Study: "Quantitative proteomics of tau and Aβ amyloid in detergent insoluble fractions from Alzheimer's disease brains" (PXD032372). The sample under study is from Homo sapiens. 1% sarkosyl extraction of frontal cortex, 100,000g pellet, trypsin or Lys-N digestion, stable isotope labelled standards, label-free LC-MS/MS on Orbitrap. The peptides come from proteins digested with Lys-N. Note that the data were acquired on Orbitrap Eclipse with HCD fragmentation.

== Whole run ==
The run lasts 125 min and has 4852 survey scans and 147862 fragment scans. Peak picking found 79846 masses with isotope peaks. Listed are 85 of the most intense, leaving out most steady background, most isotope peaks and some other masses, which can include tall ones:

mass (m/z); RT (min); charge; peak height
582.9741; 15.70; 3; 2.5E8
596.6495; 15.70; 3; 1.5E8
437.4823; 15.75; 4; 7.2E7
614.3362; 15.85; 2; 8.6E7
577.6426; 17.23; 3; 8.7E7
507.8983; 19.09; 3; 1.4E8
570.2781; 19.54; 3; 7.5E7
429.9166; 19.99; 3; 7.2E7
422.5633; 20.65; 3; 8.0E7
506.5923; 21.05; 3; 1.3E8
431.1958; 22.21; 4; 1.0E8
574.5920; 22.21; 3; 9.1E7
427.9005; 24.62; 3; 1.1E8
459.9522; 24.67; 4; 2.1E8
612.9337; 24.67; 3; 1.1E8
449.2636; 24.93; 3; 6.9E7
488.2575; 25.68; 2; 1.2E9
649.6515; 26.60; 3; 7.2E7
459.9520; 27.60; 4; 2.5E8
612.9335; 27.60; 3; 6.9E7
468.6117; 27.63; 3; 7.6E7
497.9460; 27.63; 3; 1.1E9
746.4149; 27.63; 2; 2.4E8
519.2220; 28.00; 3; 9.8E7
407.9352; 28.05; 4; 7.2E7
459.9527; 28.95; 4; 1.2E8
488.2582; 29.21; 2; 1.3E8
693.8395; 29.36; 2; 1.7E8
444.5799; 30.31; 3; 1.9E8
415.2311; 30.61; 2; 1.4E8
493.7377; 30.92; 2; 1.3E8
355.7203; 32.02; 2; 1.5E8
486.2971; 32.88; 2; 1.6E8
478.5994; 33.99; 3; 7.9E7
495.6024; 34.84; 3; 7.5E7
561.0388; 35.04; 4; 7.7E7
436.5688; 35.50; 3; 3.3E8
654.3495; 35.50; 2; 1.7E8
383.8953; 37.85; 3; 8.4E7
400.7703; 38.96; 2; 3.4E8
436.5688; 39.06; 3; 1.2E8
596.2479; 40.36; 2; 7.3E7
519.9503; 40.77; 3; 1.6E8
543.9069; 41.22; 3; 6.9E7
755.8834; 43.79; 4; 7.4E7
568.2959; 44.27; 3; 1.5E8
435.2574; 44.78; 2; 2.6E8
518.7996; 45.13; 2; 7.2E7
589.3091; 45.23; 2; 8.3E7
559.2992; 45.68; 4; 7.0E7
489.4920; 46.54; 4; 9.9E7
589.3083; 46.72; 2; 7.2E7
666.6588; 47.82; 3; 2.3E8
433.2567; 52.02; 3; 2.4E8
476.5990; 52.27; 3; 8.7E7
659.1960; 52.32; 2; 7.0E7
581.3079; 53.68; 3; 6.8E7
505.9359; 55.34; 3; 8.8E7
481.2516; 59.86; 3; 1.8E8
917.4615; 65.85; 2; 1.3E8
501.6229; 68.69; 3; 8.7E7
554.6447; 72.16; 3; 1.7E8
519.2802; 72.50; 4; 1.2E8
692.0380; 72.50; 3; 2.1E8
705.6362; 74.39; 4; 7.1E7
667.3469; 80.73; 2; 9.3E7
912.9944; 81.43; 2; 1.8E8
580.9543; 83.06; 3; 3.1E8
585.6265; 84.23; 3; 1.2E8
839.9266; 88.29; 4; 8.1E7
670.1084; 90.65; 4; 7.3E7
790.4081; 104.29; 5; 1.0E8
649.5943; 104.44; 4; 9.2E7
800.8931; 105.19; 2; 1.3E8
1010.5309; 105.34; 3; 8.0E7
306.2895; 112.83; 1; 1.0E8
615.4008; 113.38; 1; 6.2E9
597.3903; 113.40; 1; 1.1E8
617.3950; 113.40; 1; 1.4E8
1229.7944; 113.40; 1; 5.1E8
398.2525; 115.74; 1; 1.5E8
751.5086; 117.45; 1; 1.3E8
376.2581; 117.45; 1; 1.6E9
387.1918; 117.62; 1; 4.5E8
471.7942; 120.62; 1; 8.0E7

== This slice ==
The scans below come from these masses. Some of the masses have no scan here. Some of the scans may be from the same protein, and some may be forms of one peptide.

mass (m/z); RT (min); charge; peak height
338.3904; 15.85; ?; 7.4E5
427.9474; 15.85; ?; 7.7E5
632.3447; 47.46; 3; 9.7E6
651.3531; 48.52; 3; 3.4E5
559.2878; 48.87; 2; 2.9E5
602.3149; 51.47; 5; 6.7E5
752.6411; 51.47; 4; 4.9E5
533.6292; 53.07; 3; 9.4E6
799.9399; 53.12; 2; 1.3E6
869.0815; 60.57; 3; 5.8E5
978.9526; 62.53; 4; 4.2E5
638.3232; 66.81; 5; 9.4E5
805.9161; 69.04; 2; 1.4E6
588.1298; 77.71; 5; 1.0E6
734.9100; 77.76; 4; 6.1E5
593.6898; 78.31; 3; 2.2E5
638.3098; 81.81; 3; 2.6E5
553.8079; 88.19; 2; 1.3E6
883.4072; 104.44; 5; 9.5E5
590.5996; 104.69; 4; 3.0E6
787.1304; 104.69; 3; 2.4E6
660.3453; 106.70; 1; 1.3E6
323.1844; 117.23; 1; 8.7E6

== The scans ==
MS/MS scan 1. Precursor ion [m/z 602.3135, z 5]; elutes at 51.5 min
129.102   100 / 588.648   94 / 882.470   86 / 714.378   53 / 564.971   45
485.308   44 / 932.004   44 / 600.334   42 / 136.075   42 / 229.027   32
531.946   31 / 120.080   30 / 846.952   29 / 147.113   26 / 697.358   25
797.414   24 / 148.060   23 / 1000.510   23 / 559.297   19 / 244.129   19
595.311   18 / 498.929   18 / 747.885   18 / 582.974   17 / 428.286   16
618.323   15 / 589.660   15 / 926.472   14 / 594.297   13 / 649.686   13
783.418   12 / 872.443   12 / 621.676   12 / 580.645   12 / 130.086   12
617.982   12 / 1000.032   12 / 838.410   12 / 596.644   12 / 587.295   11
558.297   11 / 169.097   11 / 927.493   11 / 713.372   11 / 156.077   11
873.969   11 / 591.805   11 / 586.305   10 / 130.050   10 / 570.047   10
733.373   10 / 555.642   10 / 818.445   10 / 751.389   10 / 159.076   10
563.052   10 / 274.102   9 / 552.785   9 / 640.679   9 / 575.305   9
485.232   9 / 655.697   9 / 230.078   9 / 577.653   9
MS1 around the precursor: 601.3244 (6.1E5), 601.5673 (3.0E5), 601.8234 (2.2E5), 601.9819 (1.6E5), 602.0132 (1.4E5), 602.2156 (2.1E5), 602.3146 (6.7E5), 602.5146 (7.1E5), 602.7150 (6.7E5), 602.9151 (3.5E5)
Annotation:
129.10	y1-H2O
130.09	y1-NH3
147.11	y1
159.08	int TG
169.10	b2-NH3
230.08	int ND
274.10	int TGD
428.29	y4
485.23	y10-H2O++
485.31	y5
498.93	b13+++
531.95	b14+++
564.97	b15+++
588.65	b16+++
600.33	y6
621.68	b17+++
697.36	y7-NH3
714.38	y7
747.89	b13++
797.41	b14++
846.95	b15++
872.44	y9
873.97	b16-NH3++
882.47	b16++
932.00	b17++
Matches:
1. KGIIDSTHTEQRQVVAVTGDGTNDGPALK	90%
Source protein: Plasma membrane calcium-transporting ATPase 2 (ATP2B2, Q01814)

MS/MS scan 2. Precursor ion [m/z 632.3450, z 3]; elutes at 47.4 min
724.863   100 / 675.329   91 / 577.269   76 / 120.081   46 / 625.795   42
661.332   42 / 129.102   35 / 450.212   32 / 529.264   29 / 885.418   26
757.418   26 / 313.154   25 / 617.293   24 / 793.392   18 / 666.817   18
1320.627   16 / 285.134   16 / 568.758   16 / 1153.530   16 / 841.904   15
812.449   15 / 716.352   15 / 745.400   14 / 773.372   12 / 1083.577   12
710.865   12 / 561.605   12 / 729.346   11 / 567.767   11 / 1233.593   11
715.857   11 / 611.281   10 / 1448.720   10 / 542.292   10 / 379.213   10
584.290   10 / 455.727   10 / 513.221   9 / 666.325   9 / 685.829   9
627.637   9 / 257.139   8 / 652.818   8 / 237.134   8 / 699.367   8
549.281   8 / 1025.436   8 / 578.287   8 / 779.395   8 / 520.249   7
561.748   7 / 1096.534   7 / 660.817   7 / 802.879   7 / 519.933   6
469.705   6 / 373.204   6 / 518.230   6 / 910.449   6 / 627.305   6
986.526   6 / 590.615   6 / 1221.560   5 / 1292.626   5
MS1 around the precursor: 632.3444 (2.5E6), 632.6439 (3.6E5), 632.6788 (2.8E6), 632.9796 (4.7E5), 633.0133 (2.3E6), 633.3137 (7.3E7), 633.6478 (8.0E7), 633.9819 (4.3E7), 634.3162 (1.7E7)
Annotation:
379.21	y6++
542.29	y10++
699.37	b7
757.42	y6
812.45	b8
986.53	y9
1083.58	y10
Matches:
1. KTSPVEGLPGTAPDLEKR	60%
Source protein: Plasma membrane calcium-transporting ATPase 2 (ATP2B2, Q01814), if the peptide is right

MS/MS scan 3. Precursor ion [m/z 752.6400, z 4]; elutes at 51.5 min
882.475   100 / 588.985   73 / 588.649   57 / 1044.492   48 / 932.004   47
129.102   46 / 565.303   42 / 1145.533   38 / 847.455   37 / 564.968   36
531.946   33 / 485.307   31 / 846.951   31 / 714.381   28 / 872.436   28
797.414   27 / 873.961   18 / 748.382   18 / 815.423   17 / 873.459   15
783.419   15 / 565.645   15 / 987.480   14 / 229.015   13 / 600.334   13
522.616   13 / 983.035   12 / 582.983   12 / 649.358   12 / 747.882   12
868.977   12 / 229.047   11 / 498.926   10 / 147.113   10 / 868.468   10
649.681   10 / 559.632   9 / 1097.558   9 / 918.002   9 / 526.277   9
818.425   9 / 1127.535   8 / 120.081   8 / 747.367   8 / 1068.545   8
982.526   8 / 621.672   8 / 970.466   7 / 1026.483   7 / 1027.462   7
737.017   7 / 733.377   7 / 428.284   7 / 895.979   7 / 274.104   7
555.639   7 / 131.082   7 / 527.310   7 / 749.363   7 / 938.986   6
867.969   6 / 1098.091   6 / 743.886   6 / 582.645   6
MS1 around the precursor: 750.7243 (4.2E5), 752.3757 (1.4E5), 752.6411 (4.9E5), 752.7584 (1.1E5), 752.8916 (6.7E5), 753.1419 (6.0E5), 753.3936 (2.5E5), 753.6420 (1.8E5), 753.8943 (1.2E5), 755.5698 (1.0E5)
Same neutral mass as scan 1, at another charge and at about the same time. Recurring here: scan 1's b17++, b17+++, y1, y4, y5, y6, y7 and y9.
Annotation:
129.10	y1-H2O
147.11	y1
274.10	int TGD
428.28	y4
485.31	y5
498.93	b13+++
527.31	b5
531.95	b14+++
564.97	b15+++
565.30	b15+++ 13C
588.65	b16+++
588.99	b16+++ 13C
600.33	y6
621.67	b17+++
714.38	y7
747.88	b13++
748.38	precursor-NH3++++
797.41	b14++
815.42	y8
846.95	b15++
847.46	b15++ 13C
872.44	y9
873.46	b16-H2O++
873.96	b16-NH3++
882.48	b16++
932.00	b17++
982.53	b18++
983.04	b18++ 13C
987.48	y10
1026.48	y11-H2O
1027.46	y11-NH3
1044.49	y11
1068.55	b20++
1127.54	y12-H2O
1145.53	y12
Matches:
1. KGIIDSTHTEQRQVVAVTGDGTNDGPALK	99%
Source protein: Plasma membrane calcium-transporting ATPase 2 (ATP2B2, Q01814)

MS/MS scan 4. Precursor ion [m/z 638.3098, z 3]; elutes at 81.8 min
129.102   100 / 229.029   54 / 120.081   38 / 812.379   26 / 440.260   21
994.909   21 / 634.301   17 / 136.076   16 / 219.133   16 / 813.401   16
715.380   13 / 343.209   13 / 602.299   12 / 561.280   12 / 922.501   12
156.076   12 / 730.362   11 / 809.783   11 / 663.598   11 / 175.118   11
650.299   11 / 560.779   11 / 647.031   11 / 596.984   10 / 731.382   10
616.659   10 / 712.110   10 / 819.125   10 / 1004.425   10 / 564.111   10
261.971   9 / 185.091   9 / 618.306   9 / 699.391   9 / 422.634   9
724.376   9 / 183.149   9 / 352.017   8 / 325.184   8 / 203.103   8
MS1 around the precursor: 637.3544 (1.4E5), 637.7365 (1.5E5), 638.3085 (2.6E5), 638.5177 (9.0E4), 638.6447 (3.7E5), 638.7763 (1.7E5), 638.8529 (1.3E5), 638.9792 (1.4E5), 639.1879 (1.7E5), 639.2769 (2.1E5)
Annotation:
120.08	imm(F)
219.13	y2
560.78	b9++
561.28	b9++ 13C
634.30	b10++
650.30	b5
730.36	y13-H2O++
812.38	b13++
Matches:
1. KC[Carbamidomethyl]FDVKDVQM[Oxidation]LQDAIS	90%
Source protein: Hsp90 co-chaperone Cdc37 (CDC37, Q16543)

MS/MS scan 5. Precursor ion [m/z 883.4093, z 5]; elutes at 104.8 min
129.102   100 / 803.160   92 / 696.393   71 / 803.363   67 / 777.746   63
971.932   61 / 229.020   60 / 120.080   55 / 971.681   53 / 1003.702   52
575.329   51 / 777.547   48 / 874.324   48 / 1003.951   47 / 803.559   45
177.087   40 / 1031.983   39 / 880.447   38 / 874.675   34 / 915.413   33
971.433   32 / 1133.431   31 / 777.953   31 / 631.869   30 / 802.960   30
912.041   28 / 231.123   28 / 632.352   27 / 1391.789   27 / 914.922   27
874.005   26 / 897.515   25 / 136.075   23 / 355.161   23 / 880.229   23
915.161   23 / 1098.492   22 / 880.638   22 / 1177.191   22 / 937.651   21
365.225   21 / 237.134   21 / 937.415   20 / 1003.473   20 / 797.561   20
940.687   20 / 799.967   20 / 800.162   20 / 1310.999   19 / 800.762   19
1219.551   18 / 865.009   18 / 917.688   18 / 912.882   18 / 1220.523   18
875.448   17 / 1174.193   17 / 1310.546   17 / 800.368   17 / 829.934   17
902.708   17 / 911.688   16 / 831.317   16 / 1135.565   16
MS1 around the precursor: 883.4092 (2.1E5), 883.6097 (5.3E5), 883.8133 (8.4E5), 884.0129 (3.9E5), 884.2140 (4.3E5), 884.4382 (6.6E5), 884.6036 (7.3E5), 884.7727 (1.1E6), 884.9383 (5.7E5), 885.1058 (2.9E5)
Annotation: none
Matches: no confident match

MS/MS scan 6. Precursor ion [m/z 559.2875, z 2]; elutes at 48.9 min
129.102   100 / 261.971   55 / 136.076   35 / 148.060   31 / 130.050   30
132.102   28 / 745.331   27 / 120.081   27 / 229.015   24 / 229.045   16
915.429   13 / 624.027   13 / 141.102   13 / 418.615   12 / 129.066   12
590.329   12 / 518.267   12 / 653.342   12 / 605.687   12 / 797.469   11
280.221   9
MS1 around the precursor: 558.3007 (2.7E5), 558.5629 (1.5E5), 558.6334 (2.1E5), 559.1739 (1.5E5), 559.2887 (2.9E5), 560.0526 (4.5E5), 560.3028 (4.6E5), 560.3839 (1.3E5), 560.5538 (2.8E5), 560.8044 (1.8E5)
Annotation: none
Matches: unknown

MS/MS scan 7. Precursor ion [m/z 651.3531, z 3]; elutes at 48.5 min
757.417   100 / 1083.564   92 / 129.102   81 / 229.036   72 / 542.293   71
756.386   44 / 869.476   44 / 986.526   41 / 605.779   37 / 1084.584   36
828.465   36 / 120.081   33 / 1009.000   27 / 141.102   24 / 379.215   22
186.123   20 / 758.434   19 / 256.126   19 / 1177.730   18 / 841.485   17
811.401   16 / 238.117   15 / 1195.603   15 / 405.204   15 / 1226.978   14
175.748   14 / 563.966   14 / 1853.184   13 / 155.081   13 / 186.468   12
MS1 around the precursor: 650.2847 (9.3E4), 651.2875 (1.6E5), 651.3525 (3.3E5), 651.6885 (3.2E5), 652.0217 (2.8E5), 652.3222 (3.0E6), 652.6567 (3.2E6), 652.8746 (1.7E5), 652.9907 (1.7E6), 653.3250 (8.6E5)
Annotation:
155.08	int PG
379.22	y6++
542.29	y10++
756.39	b7
757.42	y6
828.47	y7
869.48	b8
986.53	y9
1083.56	y10
Matches:
1. KTSPVE[Carbamidomethyl]GLPGTAPDLEKR	15%
2. [Carbamidomethyl]-KTSPVEGLPGTAPDLEKR	10%
3. K[Carbamidomethyl]TSPVEGLPGTAPDLEKR	10%
Source protein: Plasma membrane calcium-transporting ATPase 2 (ATP2B2, Q01814), if the peptide is right

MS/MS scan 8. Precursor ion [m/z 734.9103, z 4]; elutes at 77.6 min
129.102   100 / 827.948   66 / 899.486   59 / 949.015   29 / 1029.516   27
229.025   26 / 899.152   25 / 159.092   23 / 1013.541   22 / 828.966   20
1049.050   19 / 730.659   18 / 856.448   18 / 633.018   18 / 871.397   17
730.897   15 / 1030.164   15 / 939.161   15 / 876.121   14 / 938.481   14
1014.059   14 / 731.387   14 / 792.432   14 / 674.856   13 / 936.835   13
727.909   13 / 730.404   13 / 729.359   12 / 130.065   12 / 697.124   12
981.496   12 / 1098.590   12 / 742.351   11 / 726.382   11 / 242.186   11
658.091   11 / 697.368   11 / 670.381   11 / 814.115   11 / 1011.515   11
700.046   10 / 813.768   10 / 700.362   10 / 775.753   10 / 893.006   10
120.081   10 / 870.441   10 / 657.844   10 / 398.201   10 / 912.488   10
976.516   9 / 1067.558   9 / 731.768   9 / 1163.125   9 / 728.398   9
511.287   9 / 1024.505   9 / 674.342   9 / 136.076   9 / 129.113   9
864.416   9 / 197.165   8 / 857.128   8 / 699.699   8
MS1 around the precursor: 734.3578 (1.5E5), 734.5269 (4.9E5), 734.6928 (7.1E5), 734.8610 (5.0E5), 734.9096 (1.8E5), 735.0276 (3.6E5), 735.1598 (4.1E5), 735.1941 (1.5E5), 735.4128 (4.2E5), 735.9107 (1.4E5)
Annotation:
129.11	imm(R)
242.19	b2
633.02	y17+++
699.70	y19+++
726.38	y6-H2O
727.91	y12++
730.40	precursor-H2O++++
730.66	precursor-NH3++++
775.75	y21+++
792.43	y13++
827.95	y14++
856.45	y23+++
899.15	y24+++
899.49	y24+++ 13C
936.84	y25+++
949.02	y17++
1013.54	y18++
1049.05	y19++
1098.59	y20++
1163.13	y21++
Matches:
1. KLKELEVAEGGKAELERLQAEAQQLR	90%
Source protein: Hsp90 co-chaperone Cdc37 (CDC37, Q16543)
Likely also present: KLQNQRGGRIFLQDIKKPDC[Carbamidomethyl]DDWESGLNAM[Oxidation]EC[Carbamidomethyl]ALHLE [z=6] - y3 398.20, y4 511.29, y6 742.35, y7 871.40

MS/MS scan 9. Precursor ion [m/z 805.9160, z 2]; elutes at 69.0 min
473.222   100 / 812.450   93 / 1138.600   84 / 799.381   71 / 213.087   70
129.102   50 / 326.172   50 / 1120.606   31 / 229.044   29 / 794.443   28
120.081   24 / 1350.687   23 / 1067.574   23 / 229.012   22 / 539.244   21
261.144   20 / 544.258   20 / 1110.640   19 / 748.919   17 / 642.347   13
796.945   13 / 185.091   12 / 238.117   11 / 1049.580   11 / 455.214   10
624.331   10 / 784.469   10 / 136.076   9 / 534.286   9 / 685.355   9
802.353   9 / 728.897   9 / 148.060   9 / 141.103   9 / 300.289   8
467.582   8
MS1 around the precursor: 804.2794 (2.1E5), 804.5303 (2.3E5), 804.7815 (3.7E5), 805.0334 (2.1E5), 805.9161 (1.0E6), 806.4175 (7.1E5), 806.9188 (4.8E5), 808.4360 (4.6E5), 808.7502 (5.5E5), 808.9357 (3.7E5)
Annotation:
148.06	y1
185.09	int SP
213.09	int PD
261.14	y2
326.17	int PVE
455.21	y4-H2O
473.22	y4
534.29	b11++
539.24	int PGTAPD
544.26	y5
624.33	b6-H2O
642.35	b6
794.44	b8-H2O
799.38	y8
812.45	b8
1067.57	b11
1120.61	b12-H2O
1138.60	b12
1350.69	b14
Matches:
1. KTSPVEGLPGTAPDLE	90%
Source protein: Plasma membrane calcium-transporting ATPase 2 (ATP2B2, Q01814)

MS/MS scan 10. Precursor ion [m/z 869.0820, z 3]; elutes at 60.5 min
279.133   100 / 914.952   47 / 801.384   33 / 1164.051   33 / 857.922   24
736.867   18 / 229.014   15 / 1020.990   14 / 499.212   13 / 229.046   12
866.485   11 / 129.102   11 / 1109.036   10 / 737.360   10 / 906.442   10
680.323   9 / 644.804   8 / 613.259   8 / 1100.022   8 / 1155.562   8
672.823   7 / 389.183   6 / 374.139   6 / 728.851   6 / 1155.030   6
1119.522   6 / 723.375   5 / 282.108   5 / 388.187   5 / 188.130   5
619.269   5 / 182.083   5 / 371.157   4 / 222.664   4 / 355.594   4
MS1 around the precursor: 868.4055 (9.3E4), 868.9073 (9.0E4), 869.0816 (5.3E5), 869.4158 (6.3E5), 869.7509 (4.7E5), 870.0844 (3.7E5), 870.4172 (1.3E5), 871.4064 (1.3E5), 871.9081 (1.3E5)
Annotation:
182.08	y1
279.13	y2
371.16	int PDSA
389.18	y3-H2O
499.21	int PDSAQ
644.80	b11++
680.32	b12++
728.85	y13-NH3++
736.87	b13++
737.36	y13++
801.38	b14++
857.92	b15++
866.49	b8
906.44	b16-NH3++
914.95	b16++
1020.99	b18++
1100.02	b20++
1155.03	b21-H2O++
1164.05	b21++
Matches:
1. KPNAAIRDC[Trioxidation]DRAIEINPDSAQPY	80%
Source protein: Hsc70-interacting protein (ST13, P50502) (or a close relative), if the peptide is right

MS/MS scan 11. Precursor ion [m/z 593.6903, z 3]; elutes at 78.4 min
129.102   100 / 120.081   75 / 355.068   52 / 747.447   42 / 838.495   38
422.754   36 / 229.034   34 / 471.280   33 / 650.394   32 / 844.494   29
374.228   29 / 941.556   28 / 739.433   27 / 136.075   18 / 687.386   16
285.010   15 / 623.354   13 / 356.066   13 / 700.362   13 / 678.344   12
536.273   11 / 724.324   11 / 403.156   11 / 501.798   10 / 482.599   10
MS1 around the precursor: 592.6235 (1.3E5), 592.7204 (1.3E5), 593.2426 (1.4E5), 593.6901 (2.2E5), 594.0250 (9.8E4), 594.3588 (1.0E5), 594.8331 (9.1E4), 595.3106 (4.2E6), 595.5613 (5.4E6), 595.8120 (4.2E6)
Annotation:
374.23	y7++
422.75	y8++
471.28	y9++
650.39	y6
739.43	b7
747.45	y7
838.50	b8
844.49	y8
941.56	y9
Matches:
1. KTPELGIVPPPPIPRPA	90%
Source protein: DENN domain-containing protein 1A (DENND1A, Q8TEH3)

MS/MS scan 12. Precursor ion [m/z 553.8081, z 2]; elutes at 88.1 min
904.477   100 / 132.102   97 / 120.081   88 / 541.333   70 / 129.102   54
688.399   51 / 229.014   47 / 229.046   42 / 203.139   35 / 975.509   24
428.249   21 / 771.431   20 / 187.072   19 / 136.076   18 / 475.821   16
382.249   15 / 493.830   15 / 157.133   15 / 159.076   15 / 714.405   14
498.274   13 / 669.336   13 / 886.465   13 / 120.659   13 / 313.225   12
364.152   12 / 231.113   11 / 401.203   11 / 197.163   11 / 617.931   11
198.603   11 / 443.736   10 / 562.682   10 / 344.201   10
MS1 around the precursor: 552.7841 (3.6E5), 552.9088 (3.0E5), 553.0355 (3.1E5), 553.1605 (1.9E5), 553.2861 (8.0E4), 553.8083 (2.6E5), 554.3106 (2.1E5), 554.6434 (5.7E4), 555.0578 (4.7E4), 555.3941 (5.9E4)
Annotation:
120.08	imm(F)
132.10	y1
159.08	int DA-CO
187.07	int DA
203.14	y2
313.23	b3
364.15	int FTD
401.20	y4-H2O
428.25	b4
443.74	b8-H2O++
541.33	b5
688.40	b6
771.43	b7-H2O
886.47	b8-H2O
904.48	b8
975.51	b9
Matches:
1. KAIDLFTDAI	99%
Source protein: Hsc70-interacting protein (ST13, P50502) (or a close relative)

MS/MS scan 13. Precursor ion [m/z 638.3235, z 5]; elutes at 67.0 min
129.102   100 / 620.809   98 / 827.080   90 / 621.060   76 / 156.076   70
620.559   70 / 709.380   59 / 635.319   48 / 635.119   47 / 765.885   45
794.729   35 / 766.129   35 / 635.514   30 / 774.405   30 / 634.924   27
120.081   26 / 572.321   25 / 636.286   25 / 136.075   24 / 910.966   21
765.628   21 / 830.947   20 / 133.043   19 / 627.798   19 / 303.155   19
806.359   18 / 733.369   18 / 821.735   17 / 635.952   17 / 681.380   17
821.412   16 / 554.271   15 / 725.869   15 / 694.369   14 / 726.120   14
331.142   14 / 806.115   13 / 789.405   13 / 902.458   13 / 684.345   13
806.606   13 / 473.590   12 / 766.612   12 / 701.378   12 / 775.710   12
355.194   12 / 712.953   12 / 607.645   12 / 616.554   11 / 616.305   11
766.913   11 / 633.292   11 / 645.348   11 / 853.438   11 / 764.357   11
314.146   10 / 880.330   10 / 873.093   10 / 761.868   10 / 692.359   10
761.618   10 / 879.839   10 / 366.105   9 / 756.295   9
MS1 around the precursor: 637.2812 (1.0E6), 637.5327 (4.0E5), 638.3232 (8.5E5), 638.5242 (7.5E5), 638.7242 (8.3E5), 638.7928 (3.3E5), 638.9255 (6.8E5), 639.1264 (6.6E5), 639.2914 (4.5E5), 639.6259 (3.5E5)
Annotation:
120.08	imm(F)
133.04	imm(C(cam))
331.14	int C[Carbamidomethyl]GI
355.19	b6++
473.59	y11+++
554.27	b10++
572.32	b5
607.65	y14+++
627.80	b11++
634.92	precursor-NH3^5
635.12	precursor-NH3^5 13C
635.32	precursor-NH3^5 13C2
635.51	precursor-NH3^5 13C3
645.35	y15+++
681.38	y10++
684.35	b12++
692.36	b6-NH3
694.37	y16+++
701.38	y11-NH3++
709.38	b6
764.36	b13++
765.89	y12-NH3++
774.41	y12++
775.71	y18+++
789.41	b7-NH3
794.73	y19+++
827.08	y20+++
830.95	y13++
902.46	y14-NH3++
910.97	y14++
Matches:
1. KC[Carbamidomethyl]GIIHPGEDFLC[Carbamidomethyl]LEGKEFNRRIRNE	90%
Source protein: Plasma membrane calcium-transporting ATPase 2 (ATP2B2, Q01814)

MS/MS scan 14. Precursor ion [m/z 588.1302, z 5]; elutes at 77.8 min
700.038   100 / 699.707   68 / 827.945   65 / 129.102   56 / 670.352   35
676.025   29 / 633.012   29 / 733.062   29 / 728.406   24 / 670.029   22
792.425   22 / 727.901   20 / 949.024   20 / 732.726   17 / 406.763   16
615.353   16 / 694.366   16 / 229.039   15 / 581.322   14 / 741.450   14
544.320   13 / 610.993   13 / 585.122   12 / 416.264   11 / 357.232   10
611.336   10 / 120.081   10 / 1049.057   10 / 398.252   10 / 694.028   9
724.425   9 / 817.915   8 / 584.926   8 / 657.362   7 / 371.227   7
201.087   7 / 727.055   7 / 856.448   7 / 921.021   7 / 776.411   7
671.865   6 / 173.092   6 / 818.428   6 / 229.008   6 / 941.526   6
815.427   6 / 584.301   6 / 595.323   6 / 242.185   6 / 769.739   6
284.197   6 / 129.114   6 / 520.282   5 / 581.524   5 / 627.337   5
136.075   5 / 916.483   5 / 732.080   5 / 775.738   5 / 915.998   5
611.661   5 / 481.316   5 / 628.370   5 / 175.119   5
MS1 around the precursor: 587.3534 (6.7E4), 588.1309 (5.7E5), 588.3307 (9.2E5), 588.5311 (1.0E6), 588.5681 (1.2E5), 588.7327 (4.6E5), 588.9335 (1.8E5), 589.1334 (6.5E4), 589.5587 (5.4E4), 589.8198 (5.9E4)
Same neutral mass as scan 8, at another charge and at about the same time. Recurring here: that scan's y13++, y14++, y17++, y17+++, y19++, y19+++, y21+++ and y23+++.
Annotation:
129.11	imm(R)
173.09	int AE-CO
175.12	y1
201.09	int AE
242.19	b2
371.23	b6++
398.25	y3-H2O
416.26	y3
481.32	b4-H2O
520.28	y9-NH3++
544.32	y4
615.35	y5
633.01	y17+++
676.03	y18+++
699.71	y19+++
700.04	y19+++ 13C
724.43	b6-NH3
727.90	y12++
728.41	y12++ 13C
732.73	y20+++
733.06	y20+++ 13C
741.45	b6
775.74	y21+++
792.43	y13++
815.43	y7
827.95	y14++
856.45	y23+++
949.02	y17++
1049.06	y19++
Matches:
1. KLKELEVAEGGKAELERLQAEAQQLR	99%
Source protein: Hsp90 co-chaperone Cdc37 (CDC37, Q16543)

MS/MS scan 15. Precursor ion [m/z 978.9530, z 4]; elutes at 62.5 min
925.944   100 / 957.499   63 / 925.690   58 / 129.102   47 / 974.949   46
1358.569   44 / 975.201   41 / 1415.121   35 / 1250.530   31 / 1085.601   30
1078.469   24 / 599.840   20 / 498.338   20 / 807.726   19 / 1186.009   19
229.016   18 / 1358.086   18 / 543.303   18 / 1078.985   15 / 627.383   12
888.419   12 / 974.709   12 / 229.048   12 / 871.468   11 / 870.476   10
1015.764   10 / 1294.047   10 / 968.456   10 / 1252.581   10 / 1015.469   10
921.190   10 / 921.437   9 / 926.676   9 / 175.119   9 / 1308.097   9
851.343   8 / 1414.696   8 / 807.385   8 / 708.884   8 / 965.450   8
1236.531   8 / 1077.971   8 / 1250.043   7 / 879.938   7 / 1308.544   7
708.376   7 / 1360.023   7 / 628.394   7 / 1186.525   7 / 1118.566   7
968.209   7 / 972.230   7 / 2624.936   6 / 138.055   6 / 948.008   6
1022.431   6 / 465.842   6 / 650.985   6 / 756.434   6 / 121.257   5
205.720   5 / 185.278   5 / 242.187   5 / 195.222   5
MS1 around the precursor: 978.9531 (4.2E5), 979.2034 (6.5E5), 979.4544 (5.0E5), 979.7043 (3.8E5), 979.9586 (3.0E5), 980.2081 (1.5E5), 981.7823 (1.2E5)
Annotation:
175.12	y1
498.34	y4
543.30	y9++
599.84	y10++
627.38	y5
756.43	y6
807.39	y21+++
807.73	y21+++ 13C
870.48	y7
879.94	y15++
888.42	y23+++
957.50	y8
965.45	b9
974.71	precursor-NH3++++
1015.47	y18-H2O++
1077.97	b20++
1085.60	y9
1250.04	b23++
1358.09	b25++
Matches:
1. [Acetyl]-GDPERPEAAGLDQDERSSSDTNESEIKSNEEPLLR	90%
Source protein: Ribonucleoside-diphosphate reductase subunit M2 B (RRM2B, Q7LG56)

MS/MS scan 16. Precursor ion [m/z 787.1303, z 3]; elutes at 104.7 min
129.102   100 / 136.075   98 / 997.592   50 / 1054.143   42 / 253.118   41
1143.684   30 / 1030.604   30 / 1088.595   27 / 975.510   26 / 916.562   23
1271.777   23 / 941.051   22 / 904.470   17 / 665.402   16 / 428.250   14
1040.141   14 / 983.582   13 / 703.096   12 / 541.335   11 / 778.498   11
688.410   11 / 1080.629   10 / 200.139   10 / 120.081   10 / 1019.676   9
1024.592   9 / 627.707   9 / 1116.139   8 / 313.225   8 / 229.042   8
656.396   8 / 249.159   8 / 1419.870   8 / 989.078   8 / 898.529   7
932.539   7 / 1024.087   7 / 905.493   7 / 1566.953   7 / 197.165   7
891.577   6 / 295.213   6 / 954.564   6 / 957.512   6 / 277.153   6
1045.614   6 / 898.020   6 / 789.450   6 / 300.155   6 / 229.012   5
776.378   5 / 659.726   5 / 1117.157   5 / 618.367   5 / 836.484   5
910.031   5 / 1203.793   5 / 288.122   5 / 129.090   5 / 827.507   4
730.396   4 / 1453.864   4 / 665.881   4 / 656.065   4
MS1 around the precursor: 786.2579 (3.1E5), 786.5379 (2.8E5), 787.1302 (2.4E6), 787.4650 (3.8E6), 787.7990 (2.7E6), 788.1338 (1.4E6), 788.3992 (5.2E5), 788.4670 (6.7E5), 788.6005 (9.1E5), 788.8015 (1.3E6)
Against scan 12, the neutral mass is about 1252.77 Da heavier. The peaks in common include scan 12's b3, b4, b5, b6, b8 and b9.
Annotation:
120.08	imm(F)
136.08	imm(Y)
200.14	b2
249.16	int LY-CO
253.12	y2
277.15	int LY
295.21	b3-H2O
300.16	int AID
313.23	b3
428.25	b4
541.34	b5
656.40	b12-H2O++
665.40	b12++
688.41	b6
789.45	b7
836.48	y15++
904.47	b8
910.03	y16++
916.56	y8
932.54	b17-NH3++
941.05	b17++
957.51	b9-H2O
975.51	b9
989.08	b18-NH3++
997.59	b18++
1024.09	y18++
1024.59	y18++ 13C
1030.60	y9
1045.61	b19-NH3++
1054.14	b19++
1080.63	y19++
1088.60	b10
1116.14	y20++
1143.68	y10
1271.78	y11
Matches:
1. KAIDLFTDAIKLNPRLAILYA	99%
Source protein: Hsc70-interacting protein (ST13, P50502) (or a close relative)

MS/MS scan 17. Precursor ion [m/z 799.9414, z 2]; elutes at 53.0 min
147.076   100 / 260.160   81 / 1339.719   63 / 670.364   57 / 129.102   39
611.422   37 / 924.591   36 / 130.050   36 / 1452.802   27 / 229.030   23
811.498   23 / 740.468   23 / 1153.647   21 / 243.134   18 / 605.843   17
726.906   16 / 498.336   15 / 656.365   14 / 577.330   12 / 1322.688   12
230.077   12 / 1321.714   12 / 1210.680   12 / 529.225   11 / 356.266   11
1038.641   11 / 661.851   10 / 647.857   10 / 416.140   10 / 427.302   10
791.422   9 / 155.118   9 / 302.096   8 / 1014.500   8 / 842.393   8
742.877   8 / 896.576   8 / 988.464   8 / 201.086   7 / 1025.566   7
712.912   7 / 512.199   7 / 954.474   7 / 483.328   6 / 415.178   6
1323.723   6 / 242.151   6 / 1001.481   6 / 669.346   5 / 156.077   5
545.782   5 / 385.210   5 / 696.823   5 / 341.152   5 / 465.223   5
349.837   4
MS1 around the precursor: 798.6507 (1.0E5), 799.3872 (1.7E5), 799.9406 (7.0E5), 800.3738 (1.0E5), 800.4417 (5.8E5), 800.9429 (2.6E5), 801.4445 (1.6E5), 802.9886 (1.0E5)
Annotation:
130.05	y1-NH3
147.08	y1
201.09	int EA
230.08	int ND
242.15	y2-H2O
243.13	y2-NH3
260.16	y2
302.10	int DGE
356.27	b3
385.21	int AAIE
416.14	int NDGE
427.30	b4
498.34	b5
577.33	b11++
605.84	b12++
611.42	b6
661.85	b13-NH3++
670.36	b13++
726.91	b14++
740.47	b7
791.42	precursor-NH3++
811.50	b8
842.39	y8-NH3
924.59	b9
988.46	y9
1038.64	b10
1153.65	b11
1210.68	b12
1321.71	b13-H2O
1322.69	b13-NH3
1339.72	b13
1452.80	b14
Matches:
1. KKVAAIEALNDGELQ	99%
Source protein: Hsc70-interacting protein (ST13, P50502) (or a close relative)

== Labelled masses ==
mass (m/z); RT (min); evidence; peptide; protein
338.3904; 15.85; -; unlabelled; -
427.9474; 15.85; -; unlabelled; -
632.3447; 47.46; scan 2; KTSPVEGLPGTAPDLEKR (uncertain); ATP2B2, if the peptide is right
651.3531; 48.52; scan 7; KTSPVE[Carbamidomethyl]GLPGTAPDLEKR (only a guess); ATP2B2, if the peptide is right
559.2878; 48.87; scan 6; unlabelled; -
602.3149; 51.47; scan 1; KGIIDSTHTEQRQVVAVTGDGTNDGPALK; ATP2B2
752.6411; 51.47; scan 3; KGIIDSTHTEQRQVVAVTGDGTNDGPALK; ATP2B2
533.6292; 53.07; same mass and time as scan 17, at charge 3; KKVAAIEALNDGELQ; ST13 (or a close relative)
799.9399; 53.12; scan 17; KKVAAIEALNDGELQ; ST13 (or a close relative)
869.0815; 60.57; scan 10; KPNAAIRDC[Trioxidation]DRAIEINPDSAQPY (uncertain); ST13 (or a close relative), if the peptide is right
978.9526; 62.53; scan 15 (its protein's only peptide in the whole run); [Acetyl]-GDPERPEAAGLDQDERSSSDTNESEIKSNEEPLLR; RRM2B (rests on one peptide)
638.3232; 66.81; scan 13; KC[Carbamidomethyl]GIIHPGEDFLC[Carbamidomethyl]LEGKEFNRRIRNE; ATP2B2
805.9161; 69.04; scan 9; KTSPVEGLPGTAPDLE; ATP2B2
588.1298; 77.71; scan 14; KLKELEVAEGGKAELERLQAEAQQLR; CDC37
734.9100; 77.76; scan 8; KLKELEVAEGGKAELERLQAEAQQLR; CDC37
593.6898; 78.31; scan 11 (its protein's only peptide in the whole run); KTPELGIVPPPPIPRPA; DENND1A (rests on one peptide)
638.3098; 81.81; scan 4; KC[Carbamidomethyl]FDVKDVQM[Oxidation]LQDAIS; CDC37
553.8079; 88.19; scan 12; KAIDLFTDAI; ST13 (or a close relative)
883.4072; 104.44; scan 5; unlabelled; -
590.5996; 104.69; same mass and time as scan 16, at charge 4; KAIDLFTDAIKLNPRLAILYA; ST13 (or a close relative)
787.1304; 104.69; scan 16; KAIDLFTDAIKLNPRLAILYA; ST13 (or a close relative)
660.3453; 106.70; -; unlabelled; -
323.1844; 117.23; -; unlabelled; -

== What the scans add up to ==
- Scans 1, 3, 9 and 13: 3 peptides of Plasma membrane calcium-transporting ATPase 2 (ATP2B2, Q01814). These scans cover residues 61-76, 744-769 and 801-829 of its 1243 residues. Scans 2 and 7 may belong here too.
- Scans 4, 8 and 14: 2 peptides of Hsp90 co-chaperone Cdc37 (CDC37, Q16543). These scans cover residues 67-92 and 307-322 of its 378 residues.
- Scans 12, 16 and 17: 3 peptides of Hsc70-interacting protein (ST13, P50502). These scans cover residues 117-152 of its 369 residues. Each could also come from a close relative. Scan 10 may belong here too.